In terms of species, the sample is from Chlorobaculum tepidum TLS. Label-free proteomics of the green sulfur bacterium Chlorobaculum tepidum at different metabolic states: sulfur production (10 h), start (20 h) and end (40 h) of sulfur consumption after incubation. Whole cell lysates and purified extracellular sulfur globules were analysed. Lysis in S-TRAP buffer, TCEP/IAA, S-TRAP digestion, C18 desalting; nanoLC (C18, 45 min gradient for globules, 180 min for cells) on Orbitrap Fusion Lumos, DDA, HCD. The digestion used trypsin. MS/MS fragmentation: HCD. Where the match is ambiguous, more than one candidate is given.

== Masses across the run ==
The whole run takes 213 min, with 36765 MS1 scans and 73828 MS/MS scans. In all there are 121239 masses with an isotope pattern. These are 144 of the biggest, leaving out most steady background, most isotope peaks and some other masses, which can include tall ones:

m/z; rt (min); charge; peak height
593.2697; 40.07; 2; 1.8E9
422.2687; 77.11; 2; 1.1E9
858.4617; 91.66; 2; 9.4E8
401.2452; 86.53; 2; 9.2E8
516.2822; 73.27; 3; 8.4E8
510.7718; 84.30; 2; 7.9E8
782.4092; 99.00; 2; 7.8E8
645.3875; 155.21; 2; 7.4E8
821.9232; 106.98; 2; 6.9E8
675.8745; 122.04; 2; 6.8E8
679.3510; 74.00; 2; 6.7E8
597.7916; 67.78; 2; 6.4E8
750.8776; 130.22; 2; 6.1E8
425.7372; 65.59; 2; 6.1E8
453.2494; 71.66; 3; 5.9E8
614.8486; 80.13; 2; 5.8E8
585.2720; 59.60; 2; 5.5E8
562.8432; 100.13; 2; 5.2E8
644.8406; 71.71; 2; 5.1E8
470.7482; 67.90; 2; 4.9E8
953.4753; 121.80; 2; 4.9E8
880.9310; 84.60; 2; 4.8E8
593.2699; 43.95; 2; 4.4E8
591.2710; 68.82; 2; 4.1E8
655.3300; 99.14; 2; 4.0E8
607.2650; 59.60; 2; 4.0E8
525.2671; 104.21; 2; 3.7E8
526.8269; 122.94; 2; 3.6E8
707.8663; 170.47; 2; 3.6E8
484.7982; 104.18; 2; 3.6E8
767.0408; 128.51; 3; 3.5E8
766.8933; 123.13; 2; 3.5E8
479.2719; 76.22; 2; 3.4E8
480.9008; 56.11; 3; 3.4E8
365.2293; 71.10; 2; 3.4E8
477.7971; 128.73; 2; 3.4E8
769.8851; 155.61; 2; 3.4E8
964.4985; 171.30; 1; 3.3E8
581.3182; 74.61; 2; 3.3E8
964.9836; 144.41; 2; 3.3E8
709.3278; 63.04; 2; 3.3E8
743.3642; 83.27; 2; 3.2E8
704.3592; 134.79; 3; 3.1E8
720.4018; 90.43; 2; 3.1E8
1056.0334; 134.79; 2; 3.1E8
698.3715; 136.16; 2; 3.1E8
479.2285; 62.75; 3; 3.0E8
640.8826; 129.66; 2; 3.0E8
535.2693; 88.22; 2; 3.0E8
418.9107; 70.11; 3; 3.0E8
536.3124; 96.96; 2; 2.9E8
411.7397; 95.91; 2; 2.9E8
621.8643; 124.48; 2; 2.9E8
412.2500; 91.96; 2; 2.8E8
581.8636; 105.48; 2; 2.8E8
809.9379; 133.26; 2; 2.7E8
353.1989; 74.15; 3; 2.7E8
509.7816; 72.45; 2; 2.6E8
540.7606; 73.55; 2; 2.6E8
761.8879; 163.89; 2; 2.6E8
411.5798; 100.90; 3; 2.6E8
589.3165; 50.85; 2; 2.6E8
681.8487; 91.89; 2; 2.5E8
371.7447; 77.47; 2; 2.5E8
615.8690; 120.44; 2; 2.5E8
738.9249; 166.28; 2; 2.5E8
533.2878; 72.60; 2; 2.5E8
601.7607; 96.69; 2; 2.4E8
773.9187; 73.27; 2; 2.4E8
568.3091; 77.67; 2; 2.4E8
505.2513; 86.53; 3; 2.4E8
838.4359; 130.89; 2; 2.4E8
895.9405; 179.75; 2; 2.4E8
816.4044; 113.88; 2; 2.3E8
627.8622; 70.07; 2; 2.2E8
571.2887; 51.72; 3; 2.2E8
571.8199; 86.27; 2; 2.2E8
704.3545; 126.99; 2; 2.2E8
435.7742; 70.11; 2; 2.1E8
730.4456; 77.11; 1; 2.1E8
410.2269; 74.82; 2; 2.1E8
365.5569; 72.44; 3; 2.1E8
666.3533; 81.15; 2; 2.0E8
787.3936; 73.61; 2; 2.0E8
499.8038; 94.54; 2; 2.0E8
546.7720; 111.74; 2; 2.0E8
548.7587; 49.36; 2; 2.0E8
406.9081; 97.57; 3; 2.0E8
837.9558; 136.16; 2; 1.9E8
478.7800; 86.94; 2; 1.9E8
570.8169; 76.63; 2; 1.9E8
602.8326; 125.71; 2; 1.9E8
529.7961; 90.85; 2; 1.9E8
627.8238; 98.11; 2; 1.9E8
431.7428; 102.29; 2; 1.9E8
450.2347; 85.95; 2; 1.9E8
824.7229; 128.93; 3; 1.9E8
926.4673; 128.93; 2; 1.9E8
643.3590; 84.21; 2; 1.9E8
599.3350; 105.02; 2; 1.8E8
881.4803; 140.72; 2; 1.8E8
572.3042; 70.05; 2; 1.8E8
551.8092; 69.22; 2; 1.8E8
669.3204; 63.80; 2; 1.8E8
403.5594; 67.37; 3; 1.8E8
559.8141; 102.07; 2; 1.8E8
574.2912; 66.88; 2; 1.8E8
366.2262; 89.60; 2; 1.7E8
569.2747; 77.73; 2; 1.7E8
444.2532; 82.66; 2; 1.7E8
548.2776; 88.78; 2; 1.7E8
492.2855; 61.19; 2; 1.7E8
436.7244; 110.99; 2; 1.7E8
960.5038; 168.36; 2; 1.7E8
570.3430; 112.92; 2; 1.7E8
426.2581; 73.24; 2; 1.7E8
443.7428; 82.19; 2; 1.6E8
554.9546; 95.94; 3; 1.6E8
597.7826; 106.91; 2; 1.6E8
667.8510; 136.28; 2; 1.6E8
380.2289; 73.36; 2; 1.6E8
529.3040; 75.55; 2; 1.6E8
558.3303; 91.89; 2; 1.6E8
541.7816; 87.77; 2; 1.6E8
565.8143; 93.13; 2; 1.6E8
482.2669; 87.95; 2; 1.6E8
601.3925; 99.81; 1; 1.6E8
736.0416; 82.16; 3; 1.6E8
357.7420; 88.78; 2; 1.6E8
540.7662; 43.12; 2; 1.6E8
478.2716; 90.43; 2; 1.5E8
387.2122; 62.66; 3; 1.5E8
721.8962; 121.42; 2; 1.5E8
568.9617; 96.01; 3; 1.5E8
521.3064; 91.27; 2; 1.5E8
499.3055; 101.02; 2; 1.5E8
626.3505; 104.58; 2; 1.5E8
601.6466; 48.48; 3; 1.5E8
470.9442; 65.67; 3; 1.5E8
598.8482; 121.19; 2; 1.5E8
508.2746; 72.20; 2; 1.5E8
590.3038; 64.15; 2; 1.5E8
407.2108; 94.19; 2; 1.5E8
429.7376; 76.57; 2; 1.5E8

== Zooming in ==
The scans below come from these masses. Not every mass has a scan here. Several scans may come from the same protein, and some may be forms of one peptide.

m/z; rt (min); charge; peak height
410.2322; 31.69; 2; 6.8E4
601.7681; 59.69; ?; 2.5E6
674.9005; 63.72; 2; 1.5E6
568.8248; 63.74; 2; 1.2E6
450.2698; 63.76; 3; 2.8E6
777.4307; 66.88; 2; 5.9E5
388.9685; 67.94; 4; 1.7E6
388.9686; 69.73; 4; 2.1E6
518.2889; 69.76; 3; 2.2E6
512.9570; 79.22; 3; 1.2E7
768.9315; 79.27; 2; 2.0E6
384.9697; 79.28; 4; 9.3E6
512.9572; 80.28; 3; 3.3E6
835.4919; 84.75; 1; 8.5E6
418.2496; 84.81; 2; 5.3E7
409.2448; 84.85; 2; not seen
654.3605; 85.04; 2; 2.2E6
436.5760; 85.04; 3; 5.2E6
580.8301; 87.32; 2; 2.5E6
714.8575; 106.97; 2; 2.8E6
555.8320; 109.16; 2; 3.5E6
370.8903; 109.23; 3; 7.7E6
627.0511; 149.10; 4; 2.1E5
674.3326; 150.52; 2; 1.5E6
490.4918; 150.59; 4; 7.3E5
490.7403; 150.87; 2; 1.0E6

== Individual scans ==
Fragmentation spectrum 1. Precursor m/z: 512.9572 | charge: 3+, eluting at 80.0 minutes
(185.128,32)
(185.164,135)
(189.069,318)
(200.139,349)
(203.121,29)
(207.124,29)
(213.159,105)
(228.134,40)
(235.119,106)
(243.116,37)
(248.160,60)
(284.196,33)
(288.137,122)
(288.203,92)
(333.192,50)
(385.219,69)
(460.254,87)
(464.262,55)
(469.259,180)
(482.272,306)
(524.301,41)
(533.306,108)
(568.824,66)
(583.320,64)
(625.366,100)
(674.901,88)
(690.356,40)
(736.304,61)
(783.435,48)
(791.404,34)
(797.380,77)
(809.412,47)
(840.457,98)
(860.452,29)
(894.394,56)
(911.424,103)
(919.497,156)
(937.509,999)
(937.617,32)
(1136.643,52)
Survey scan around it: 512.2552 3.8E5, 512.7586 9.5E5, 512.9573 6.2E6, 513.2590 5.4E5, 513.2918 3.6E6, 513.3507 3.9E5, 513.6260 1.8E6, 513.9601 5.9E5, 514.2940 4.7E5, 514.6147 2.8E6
Top candidate: GMVIAKPGSITPHTK - confident
From: Elongation factor Tu (tuf, Q8KAH0)
Ions assigned: y2 (248.160), y3 (385.219), y4 (482.272), y5 (583.320), y7 (783.435), y8 (840.457), y9 (937.509), y9(2+) (469.259), y10(2+) (533.306), y11 (1136.643), y11(2+) (568.824), y12(2+) (625.366), y13(2+) (674.901), b2 (189.069), b3 (288.137), y4-H2O (464.262), y9-H2O (919.497), y9-H2O(2+) (460.254), y10-H2O(2+) (524.301), internal IA (185.128), internal VI-CO (185.164), internal AK (200.139), internal PH-CO (207.124), internal VI (213.159), internal PH (235.119), internal VIA (284.196)

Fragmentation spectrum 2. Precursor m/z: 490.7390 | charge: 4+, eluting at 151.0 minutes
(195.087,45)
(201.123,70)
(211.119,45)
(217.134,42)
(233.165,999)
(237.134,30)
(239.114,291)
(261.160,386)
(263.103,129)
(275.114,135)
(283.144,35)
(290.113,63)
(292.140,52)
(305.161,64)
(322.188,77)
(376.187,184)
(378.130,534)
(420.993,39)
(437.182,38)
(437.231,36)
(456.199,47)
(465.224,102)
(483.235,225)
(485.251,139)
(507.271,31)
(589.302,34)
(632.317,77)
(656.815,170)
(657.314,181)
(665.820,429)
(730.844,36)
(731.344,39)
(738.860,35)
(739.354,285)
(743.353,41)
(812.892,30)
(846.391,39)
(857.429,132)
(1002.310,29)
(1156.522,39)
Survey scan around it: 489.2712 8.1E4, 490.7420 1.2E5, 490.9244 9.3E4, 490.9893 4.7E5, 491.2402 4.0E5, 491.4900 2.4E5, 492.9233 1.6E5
Top candidate: HTPFFN(-17.03)GYRPQFYFR - leaning
From: Elongation factor Tu (tuf, Q8KAH0), if the peptide is right
Ions assigned: y2 (322.188), y3 (485.251), y4 (632.317), y6 (857.429), y7(2+) (507.271), y10(2+) (665.820), y11(2+) (739.354), y12(2+) (812.892), b2 (239.114), b4 (483.235), y2-NH3 (305.161), y5-NH3 (743.353), y11-NH3(2+) (730.844), b4-H2O (465.224), a2 (211.119), y11-NH3(2+) 13C (731.344)

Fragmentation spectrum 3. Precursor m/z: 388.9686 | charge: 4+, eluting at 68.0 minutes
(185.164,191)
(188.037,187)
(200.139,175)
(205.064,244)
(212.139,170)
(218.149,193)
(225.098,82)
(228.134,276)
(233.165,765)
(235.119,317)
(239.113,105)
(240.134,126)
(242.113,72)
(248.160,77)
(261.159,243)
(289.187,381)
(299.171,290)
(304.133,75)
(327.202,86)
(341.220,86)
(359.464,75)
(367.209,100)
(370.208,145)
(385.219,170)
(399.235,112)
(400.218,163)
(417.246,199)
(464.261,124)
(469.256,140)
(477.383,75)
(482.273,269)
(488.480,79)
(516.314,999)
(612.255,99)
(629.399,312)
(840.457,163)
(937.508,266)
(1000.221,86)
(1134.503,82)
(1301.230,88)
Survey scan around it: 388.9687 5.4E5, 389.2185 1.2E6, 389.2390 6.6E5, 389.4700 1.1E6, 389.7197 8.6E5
Compared with scan 1, this peptide measures about 16.00 Da heavier. Recurring here: scan 1's y2, y3, y4, y8, y9 and y9(2+). Shifted by that mass: that scan's b2 to 205.064, b3 to 304.133.
Top candidate: GM(+15.99)VIAKPGSITPHTK - confident
From: Elongation factor Tu (tuf, Q8KAH0)
Ions assigned: y2 (248.160), y3 (385.219), y4 (482.273), y8 (840.457), y9 (937.508), y9(2+) (469.256), y12(3+) (417.246), b2 (205.064), b3 (304.133), y3-H2O (367.209), y4-H2O (464.261), b3-CH4SO (240.134), internal PGS (242.113), internal KPGS (370.208)

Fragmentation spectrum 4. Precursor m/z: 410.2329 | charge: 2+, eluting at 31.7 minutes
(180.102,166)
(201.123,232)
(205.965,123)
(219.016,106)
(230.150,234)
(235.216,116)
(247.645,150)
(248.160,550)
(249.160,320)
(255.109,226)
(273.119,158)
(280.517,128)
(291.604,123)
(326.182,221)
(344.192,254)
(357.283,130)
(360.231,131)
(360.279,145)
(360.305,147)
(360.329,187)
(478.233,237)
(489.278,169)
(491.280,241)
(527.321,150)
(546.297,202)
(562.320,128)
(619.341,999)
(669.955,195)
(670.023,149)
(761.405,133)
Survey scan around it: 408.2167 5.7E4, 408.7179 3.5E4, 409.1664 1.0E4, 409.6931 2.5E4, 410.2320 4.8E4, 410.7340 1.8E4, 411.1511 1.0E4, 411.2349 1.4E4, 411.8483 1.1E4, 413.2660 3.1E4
Top candidate: TVGAGSVTK - fairly confident
From: Elongation factor Tu (tuf, Q8KAH0)
Ions assigned: y2 (248.160), y5 (491.280), y6 (562.320), y7 (619.341), b2 (201.123), a3 (230.150), internal GAGS (273.119)

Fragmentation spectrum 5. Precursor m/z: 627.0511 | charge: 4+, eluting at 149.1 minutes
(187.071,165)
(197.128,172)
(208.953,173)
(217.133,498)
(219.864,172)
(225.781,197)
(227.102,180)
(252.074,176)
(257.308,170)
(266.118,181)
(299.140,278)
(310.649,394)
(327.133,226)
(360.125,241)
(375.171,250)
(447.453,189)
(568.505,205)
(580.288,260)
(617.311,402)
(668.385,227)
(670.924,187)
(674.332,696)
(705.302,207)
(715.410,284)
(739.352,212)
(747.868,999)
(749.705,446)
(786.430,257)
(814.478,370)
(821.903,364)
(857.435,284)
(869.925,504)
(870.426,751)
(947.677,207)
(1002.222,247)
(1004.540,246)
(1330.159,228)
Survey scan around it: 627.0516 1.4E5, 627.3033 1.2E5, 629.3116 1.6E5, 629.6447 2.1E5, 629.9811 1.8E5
Top candidate: EEGGRHTPFFNGYRPQFYFR - fairly confident
From: Elongation factor Tu (tuf, Q8KAH0)
Ions assigned: y6 (857.435), y9(2+) (617.311), y10(2+) (674.332), y11(2+) (747.868), y13(2+) (869.925), y13(3+) (580.288), y18(3+) (749.705), y11-NH3(2+) (739.352), b7-H2O(2+) (375.171), y13(2+) 13C (870.426)

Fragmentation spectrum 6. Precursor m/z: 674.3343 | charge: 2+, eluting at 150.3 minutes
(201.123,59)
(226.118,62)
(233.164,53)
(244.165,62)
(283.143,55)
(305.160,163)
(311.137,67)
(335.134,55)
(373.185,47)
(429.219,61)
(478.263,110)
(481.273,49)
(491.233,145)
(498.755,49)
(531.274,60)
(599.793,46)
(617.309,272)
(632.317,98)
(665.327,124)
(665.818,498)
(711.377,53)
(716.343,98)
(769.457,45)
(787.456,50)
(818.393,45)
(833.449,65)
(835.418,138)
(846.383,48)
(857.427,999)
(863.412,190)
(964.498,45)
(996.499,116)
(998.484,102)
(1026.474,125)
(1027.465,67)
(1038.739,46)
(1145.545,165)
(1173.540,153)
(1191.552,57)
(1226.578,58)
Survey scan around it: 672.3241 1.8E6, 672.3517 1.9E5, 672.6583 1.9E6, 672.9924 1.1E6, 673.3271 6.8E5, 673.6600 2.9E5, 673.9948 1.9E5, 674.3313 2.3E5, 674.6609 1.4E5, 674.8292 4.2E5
Top candidate: NGYRPQFYFR - confident
From: Elongation factor Tu (tuf, Q8KAH0)
Ions assigned: y4 (632.317), y6 (857.427), y6(2+) (429.219), y9(2+) (617.309), b3 (335.134), b4 (491.233), b6 (716.343), b7 (863.412), b8 (1026.474), b9 (1173.540), y2-NH3 (305.160), y7-NH3 (996.499), y7-NH3(2+) (498.755), b7-NH3 (846.383), a7 (835.418), a8 (998.484), a9 (1145.545), p-H2O(2+) (665.327), p-NH3(2+) (665.818), internal PQ (226.118), internal FY-CO (283.143), internal FY (311.137), internal PQF (373.185)

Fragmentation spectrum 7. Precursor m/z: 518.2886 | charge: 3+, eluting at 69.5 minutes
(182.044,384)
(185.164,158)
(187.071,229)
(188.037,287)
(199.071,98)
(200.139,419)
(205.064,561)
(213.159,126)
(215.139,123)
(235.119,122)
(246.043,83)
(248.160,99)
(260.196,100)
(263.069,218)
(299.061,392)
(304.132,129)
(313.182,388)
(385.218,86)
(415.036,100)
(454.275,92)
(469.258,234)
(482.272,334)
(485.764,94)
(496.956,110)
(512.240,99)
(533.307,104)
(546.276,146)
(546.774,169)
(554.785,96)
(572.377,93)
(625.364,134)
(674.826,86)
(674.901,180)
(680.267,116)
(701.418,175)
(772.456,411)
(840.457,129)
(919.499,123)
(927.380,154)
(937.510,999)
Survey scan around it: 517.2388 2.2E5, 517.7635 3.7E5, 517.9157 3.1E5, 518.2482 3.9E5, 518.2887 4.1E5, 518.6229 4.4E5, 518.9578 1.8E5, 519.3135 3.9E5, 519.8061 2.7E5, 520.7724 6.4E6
The same neutral mass as scan 3, at another charge, but 2 min later. The peaks in common include scan 3's b2, b3, y2, y3, y4, y8, y9 and y9(2+).
Top candidate: GM(+15.99)VIAKPGSITPHTK - confident
From: Elongation factor Tu (tuf, Q8KAH0)
Ions assigned: y2 (248.160), y3 (385.218), y4 (482.272), y8 (840.457), y9 (937.510), y9(2+) (469.258), y10(2+) (533.307), y12(2+) (625.364), y13(2+) (674.901), b2 (205.064), b3 (304.132), y9-H2O (919.499), p-CH4SO(3+) (496.956)

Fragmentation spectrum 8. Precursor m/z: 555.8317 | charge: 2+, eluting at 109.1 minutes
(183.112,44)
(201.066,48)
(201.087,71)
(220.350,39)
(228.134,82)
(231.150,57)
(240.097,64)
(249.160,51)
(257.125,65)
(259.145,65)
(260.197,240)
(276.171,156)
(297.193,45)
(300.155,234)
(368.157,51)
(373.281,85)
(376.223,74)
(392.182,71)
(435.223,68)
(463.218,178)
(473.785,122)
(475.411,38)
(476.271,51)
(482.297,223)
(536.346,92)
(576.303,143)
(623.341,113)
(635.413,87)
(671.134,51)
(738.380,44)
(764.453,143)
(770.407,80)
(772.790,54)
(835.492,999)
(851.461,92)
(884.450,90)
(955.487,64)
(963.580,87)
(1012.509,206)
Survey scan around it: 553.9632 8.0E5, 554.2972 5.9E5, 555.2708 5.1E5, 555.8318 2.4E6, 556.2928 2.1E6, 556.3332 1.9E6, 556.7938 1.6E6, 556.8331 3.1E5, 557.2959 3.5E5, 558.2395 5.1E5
Top candidate: FKAEVYILK - confident
From: Elongation factor Tu (tuf, Q8KAH0)
Ions assigned: y2 (260.197), y3 (373.281), y4 (536.346), y5 (635.413), y6 (764.453), y7 (835.492), y8 (963.580), y8(2+) (482.297), b2 (276.171), b6 (738.380), b7 (851.461), y8-NH3(2+) (473.785), b2-NH3 (259.145), internal AE (201.087), internal AEV (300.155), internal VYI (376.223), internal EVY (392.182), internal AEVY (463.218)
Likely co-fragmented peptide: VGANFFETVK/2 at m/z 556.29, with b3 (228.134), y4 (476.271), y5 (623.341), y6 (770.407), y7 (884.450), y8 (955.487), y9 (1012.509)

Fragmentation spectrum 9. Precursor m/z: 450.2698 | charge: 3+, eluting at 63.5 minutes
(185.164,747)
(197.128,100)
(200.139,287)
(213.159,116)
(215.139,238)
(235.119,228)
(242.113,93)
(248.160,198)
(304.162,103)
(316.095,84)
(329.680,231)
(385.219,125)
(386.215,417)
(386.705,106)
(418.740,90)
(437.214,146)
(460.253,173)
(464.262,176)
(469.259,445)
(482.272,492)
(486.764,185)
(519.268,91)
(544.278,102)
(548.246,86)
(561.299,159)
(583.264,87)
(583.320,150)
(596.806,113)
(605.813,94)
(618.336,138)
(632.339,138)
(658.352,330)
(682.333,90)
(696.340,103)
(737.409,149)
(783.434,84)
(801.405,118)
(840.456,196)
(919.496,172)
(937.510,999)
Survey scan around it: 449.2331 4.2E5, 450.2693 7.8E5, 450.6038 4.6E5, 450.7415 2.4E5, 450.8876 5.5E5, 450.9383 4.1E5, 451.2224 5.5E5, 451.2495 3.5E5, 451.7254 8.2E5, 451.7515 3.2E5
Against scan 1, the neutral mass is about 188.06 Da lighter. Recurring here: scan 1's y2, y3, y4, y5, y7, y8, y9 and y9(2+).
Top candidate: VIAKPGSITPHTK - confident
From: Elongation factor Tu (tuf, Q8KAH0)
Ions assigned: y2 (248.160), y3 (385.219), y4 (482.272), y5 (583.320), y7 (783.434), y8 (840.456), y9 (937.510), y9(2+) (469.259), b2 (213.159), y4-H2O (464.262), y9-H2O (919.496), y9-H2O(2+) (460.253), a2 (185.164), internal IT-H2O (197.128), internal AK (200.139), internal IT (215.139), internal PH (235.119), internal PGS (242.113), internal TPHT (437.214)

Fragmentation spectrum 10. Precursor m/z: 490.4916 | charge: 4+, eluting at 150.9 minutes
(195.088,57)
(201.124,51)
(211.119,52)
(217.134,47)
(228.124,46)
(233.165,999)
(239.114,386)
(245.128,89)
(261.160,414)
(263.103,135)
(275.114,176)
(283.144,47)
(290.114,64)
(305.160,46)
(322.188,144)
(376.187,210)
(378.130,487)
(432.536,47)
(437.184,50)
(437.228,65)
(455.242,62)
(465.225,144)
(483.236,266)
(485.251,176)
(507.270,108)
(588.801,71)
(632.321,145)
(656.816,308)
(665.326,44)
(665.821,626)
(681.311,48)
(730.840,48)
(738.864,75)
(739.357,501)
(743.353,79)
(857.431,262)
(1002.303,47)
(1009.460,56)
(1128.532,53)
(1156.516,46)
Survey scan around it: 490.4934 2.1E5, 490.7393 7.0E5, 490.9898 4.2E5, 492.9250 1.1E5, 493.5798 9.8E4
Top candidate: none found

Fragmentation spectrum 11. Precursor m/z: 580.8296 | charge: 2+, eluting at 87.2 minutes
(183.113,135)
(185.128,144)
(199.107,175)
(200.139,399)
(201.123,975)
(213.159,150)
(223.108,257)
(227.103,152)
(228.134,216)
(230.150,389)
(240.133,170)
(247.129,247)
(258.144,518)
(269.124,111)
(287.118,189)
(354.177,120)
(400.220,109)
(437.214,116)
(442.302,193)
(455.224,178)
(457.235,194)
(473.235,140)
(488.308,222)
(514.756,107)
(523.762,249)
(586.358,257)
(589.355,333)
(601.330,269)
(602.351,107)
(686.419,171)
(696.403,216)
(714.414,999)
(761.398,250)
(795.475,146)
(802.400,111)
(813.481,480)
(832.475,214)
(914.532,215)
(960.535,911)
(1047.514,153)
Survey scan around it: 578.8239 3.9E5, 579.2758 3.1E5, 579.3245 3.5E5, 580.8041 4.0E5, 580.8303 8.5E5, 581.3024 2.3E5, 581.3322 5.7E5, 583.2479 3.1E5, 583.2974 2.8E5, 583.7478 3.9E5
Relative to scan 4, this peptide measures about 341.19 Da heavier. Recurring here: that scan's b2. Moved by the same mass: that scan's y2 to 589.355 (y5 here), y5 to 832.475 (y8 here), y7 to 960.535 (y10 here).
Top candidate: TVGAGSVTKIVE - confident
From: Elongation factor Tu (tuf, Q8KAH0)
Ions assigned: y2 (247.129), y4 (488.308), y5 (589.355), y8 (832.475), y10 (960.535), b2 (201.123), b3 (258.144), b6 (473.235), b10 (914.532), b2-H2O (183.113), b3-H2O (240.133), b6-H2O (455.224), a3 (230.150), internal IV (213.159), internal VGA (228.134), internal VTKI (442.302)

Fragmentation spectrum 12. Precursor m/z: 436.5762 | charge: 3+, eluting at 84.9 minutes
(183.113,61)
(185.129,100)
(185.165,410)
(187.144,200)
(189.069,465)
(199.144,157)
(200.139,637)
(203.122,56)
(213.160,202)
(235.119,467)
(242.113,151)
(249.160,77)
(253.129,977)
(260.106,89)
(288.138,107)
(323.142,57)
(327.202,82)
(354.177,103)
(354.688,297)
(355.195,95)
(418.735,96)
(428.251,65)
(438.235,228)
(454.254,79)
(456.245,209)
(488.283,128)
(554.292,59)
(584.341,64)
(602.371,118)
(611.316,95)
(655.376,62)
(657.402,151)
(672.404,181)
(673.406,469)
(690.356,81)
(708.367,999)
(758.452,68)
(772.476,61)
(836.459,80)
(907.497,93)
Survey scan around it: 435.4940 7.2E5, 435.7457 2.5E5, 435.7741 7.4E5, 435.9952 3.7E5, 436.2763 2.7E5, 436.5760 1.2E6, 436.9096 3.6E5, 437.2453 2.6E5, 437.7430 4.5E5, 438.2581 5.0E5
Compared with scan 1, this peptide measures about 229.14 Da lighter. Shared peaks include scan 1's b2 and b3. Shifted by that mass: that scan's y4 to 253.129 (y2 here), y5 to 354.177 (y3 here), y7 to 554.292 (y5 here), y8 to 611.316 (y6 here), y9 to 708.367 (y7 here).
Top candidate: GMVIAKPGSITPH - confident
From: Elongation factor Tu (tuf, Q8KAH0)
Ions assigned: y2 (253.129), y3 (354.177), y5 (554.292), y6 (611.316), y7 (708.367), y7(2+) (354.688), y8 (836.459), y8(2+) (418.735), y9 (907.497), y9(2+) (454.254), b2 (189.069), b3 (288.138), y2-H2O (235.119), y7-H2O (690.356), internal IA (185.129), internal VI-CO (185.165), internal AK (200.139), internal VI (213.160), internal PGS (242.113), internal PGSI (355.195), internal PGSIT (456.245)

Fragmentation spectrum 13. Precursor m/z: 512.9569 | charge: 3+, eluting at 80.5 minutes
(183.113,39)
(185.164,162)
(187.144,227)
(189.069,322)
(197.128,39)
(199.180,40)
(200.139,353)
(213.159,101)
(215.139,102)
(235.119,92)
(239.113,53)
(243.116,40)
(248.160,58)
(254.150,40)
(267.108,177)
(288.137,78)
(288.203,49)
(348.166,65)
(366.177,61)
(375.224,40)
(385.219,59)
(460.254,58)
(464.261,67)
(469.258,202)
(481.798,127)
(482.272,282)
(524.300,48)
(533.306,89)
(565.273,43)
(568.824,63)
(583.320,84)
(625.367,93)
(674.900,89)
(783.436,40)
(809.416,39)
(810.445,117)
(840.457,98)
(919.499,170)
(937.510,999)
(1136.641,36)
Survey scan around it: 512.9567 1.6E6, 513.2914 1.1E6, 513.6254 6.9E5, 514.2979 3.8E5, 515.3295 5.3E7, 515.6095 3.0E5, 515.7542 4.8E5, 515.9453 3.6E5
The same precursor as scan 1. The peaks in common include that scan's y8, y9, y9(2+), y10(2+), y11, y11(2+), y12(2+) and y13(2+).
Top candidate: GMVIAKPGSITPHTK - confident
From: Elongation factor Tu (tuf, Q8KAH0)
Ions assigned: y2 (248.160), y3 (385.219), y4 (482.272), y5 (583.320), y7 (783.436), y8 (840.457), y9 (937.510), y9(2+) (469.258), y10(2+) (533.306), y11 (1136.641), y11(2+) (568.824), y12(2+) (625.367), y13(2+) (674.900), b2 (189.069), b3 (288.137), y4-H2O (464.261), y9-H2O (919.499), y9-H2O(2+) (460.254), y10-H2O(2+) (524.300), internal VI-CO (185.164), internal IT-CO (187.144), internal IT-H2O (197.128), internal AK (200.139), internal VI (213.159), internal IT (215.139), internal PH (235.119), internal HT (239.113)

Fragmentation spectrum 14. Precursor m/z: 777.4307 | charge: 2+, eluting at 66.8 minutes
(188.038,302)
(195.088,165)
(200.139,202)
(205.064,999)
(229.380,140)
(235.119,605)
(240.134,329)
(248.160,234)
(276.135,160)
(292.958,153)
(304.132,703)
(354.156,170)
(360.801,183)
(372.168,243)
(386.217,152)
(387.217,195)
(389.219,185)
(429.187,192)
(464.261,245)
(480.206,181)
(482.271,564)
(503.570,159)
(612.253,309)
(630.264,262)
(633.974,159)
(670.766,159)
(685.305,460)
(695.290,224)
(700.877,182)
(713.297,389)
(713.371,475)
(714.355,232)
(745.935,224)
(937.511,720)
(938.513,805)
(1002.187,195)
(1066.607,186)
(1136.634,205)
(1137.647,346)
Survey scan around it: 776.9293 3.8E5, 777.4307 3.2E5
Top candidate: GM(+15.99)VIAKPGSITPHTK at M+1 - fairly confident
From: Elongation factor Tu (tuf, Q8KAH0)
Ions assigned: y2 (248.160), y4 (482.271), y9 (937.511), y11 (1136.634), b2 (205.064), b3 (304.132), y4-H2O (464.261), b3-CH4SO (240.134), a3 (276.135), y9 13C (938.513)

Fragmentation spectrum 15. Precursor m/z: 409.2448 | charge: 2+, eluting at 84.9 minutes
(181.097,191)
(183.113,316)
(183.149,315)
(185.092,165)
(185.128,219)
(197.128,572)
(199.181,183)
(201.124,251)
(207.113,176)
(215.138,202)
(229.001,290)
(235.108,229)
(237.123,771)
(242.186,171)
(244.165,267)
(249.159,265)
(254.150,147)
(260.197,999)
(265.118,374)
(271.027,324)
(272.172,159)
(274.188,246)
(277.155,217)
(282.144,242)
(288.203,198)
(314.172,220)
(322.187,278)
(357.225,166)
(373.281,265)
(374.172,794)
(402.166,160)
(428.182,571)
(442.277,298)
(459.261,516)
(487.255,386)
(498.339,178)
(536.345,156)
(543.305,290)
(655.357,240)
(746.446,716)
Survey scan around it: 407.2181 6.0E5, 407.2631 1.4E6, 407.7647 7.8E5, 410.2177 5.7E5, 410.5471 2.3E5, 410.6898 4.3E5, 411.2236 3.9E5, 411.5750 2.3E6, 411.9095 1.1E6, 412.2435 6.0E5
Relative to scan 8, the neutral mass is about 293.17 Da lighter. Shared peaks include that scan's y2, y3 and y4.
Top candidate: AE(-18.01)VYILK - fairly confident
From: Elongation factor Tu (tuf, Q8KAH0)
Ions assigned: y2 (260.197), y3 (373.281), y4 (536.345), y6 (746.446), b3 (282.144), y2-H2O (242.186), a3 (254.150)

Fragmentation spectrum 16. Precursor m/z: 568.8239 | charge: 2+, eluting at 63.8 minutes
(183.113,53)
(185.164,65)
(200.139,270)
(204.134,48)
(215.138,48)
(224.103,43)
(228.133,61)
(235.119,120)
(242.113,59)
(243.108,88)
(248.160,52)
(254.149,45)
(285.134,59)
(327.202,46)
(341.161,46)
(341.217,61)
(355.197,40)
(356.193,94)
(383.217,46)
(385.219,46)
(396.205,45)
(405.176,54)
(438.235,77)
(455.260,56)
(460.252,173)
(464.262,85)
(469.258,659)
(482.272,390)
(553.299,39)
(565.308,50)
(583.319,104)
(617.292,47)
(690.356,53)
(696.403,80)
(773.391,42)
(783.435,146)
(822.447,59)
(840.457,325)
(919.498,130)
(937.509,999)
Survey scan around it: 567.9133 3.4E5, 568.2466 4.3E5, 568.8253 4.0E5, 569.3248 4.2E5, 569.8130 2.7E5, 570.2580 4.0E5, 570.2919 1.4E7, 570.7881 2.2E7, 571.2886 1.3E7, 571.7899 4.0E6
Relative to scan 9, the neutral mass is about 212.15 Da lighter. The two peak together, so the shorter may have broken off the longer in the ion source. Recurring here: that scan's y2, y3, y4, y5, y7, y8, y9 and y9(2+).
Top candidate: AKPGSITPHTK - confident
From: Elongation factor Tu (tuf, Q8KAH0)
Ions assigned: y2 (248.160), y3 (385.219), y4 (482.272), y5 (583.319), y6 (696.403), y7 (783.435), y8 (840.457), y9 (937.509), y9(2+) (469.258), b2 (200.139), y4-H2O (464.262), y5-H2O (565.308), y7-H2O(2+) (383.217), y8-H2O (822.447), y9-H2O (919.498), y9-H2O(2+) (460.252), b2-NH3 (183.113), internal IT (215.138), internal PGS-H2O (224.103), internal PH (235.119), internal PGS (242.113), internal PGSI (355.197), internal PGSITP (553.299)

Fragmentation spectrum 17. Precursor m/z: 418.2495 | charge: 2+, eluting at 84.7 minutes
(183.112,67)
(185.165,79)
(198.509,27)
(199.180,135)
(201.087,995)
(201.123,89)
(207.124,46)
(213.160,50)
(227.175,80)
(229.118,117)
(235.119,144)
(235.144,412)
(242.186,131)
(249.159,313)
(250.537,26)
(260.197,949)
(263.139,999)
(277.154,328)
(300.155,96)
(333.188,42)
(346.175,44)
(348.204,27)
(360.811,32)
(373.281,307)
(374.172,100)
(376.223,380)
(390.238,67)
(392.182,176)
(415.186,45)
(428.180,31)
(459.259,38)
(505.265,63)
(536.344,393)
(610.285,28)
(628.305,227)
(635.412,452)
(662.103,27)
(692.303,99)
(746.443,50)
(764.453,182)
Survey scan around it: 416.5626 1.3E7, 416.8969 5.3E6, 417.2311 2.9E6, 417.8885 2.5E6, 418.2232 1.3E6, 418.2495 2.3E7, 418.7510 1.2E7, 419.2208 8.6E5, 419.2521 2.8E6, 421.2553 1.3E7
Compared with scan 15, the neutral mass is about 18.01 Da heavier. The peaks in common include that scan's y2, y3 and y4. Moved by the same mass: scan 15's b3 to 300.155, y6 to 764.453.
Top candidate: AEVYILK - confident
From: Elongation factor Tu (tuf, Q8KAH0)
Ions assigned: y2 (260.197), y3 (373.281), y4 (536.344), y5 (635.412), y6 (764.453), b2 (201.087), b3 (300.155), y2-H2O (242.186), y6-H2O (746.443), internal IL-CO (199.180), internal EV-CO (201.123), internal IL (227.175), internal EV (229.118), internal VY-CO (235.144), internal YI-CO (249.159), internal VY (263.139), internal YI (277.154), internal EVY-H2O (374.172), internal VYI (376.223), internal YIL (390.238), internal EVY (392.182), internal EVYI (505.265)

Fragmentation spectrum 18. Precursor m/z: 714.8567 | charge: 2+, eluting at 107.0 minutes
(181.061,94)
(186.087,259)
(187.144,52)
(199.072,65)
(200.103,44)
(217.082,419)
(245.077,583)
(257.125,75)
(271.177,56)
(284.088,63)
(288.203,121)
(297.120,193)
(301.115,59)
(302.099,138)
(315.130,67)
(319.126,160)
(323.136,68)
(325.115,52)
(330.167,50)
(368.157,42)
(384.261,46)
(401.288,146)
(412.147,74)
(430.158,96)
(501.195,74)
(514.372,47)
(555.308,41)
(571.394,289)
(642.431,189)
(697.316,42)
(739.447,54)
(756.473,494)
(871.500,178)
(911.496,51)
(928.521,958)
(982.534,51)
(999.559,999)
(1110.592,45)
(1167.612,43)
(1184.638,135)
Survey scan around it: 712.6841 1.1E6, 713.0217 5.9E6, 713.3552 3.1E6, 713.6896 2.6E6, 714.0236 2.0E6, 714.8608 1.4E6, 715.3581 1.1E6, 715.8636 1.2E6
Top candidate: DEGQAGDNAGLLLR - confident
From: Elongation factor Tu (tuf, Q8KAH0)
Ions assigned: y2 (288.203), y3 (401.288), y4 (514.372), y5 (571.394), y6 (642.431), y7 (756.473), y8 (871.500), y9 (928.521), y10 (999.559), y12 (1184.638), b2 (245.077), b3 (302.099), b4 (430.158), b5 (501.195), y2-NH3 (271.177), y3-NH3 (384.261), y7-NH3 (739.447), y9-NH3 (911.496), y10-NH3 (982.534), y11-NH3 (1110.592), y11-H2O(2+) (555.308), y12-NH3 (1167.612), b3-H2O (284.088), b4-H2O (412.147), a2 (217.082), internal GQ (186.087), internal QA (200.103), internal GQA (257.125), internal EGQ-H2O (297.120), internal DNA (301.115), internal EGQ (315.130)

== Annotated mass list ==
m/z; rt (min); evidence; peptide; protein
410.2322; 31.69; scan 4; TVGAGSVTK; tuf
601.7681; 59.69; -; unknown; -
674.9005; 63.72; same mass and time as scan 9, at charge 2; VIAKPGSITPHTK; tuf
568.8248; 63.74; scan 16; AKPGSITPHTK; tuf
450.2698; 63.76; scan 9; VIAKPGSITPHTK; tuf
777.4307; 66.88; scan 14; GM(+15.99)VIAKPGSITPHTK at M+1; tuf
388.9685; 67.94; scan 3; GM(+15.99)VIAKPGSITPHTK; tuf
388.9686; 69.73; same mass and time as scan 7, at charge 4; GM(+15.99)VIAKPGSITPHTK; tuf
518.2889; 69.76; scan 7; GM(+15.99)VIAKPGSITPHTK; tuf
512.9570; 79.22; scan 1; GMVIAKPGSITPHTK; tuf
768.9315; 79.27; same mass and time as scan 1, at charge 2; GMVIAKPGSITPHTK; tuf
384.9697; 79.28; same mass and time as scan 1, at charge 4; GMVIAKPGSITPHTK; tuf
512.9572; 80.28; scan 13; GMVIAKPGSITPHTK; tuf
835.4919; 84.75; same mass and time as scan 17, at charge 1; AEVYILK; tuf
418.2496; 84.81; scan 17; AEVYILK; tuf
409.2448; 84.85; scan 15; AE(-18.01)VYILK; tuf
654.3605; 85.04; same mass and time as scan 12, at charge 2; GMVIAKPGSITPH; tuf
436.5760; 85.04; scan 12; GMVIAKPGSITPH; tuf
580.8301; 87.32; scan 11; TVGAGSVTKIVE; tuf
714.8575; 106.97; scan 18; DEGQAGDNAGLLLR; tuf
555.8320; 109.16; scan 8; FKAEVYILK; tuf
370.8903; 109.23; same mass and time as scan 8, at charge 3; FKAEVYILK; tuf
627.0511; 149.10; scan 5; EEGGRHTPFFNGYRPQFYFR; tuf
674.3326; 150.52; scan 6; NGYRPQFYFR; tuf
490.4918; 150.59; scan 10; unknown; -
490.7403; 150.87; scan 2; HTPFFN(-17.03)GYRPQFYFR (uncertain); tuf, if the peptide is right

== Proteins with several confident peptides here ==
- Scans 1, 3, 4, 5, 6, 7, 8, 9, 11, 12, 13, 14, 15, 16, 17 and 18: 11 peptides of Elongation factor Tu (tuf, Q8KAH0). These scans cover residues 266-279, 289-312, 314-333 and 382-393 of its 393 residues. Scan 2 may belong here too.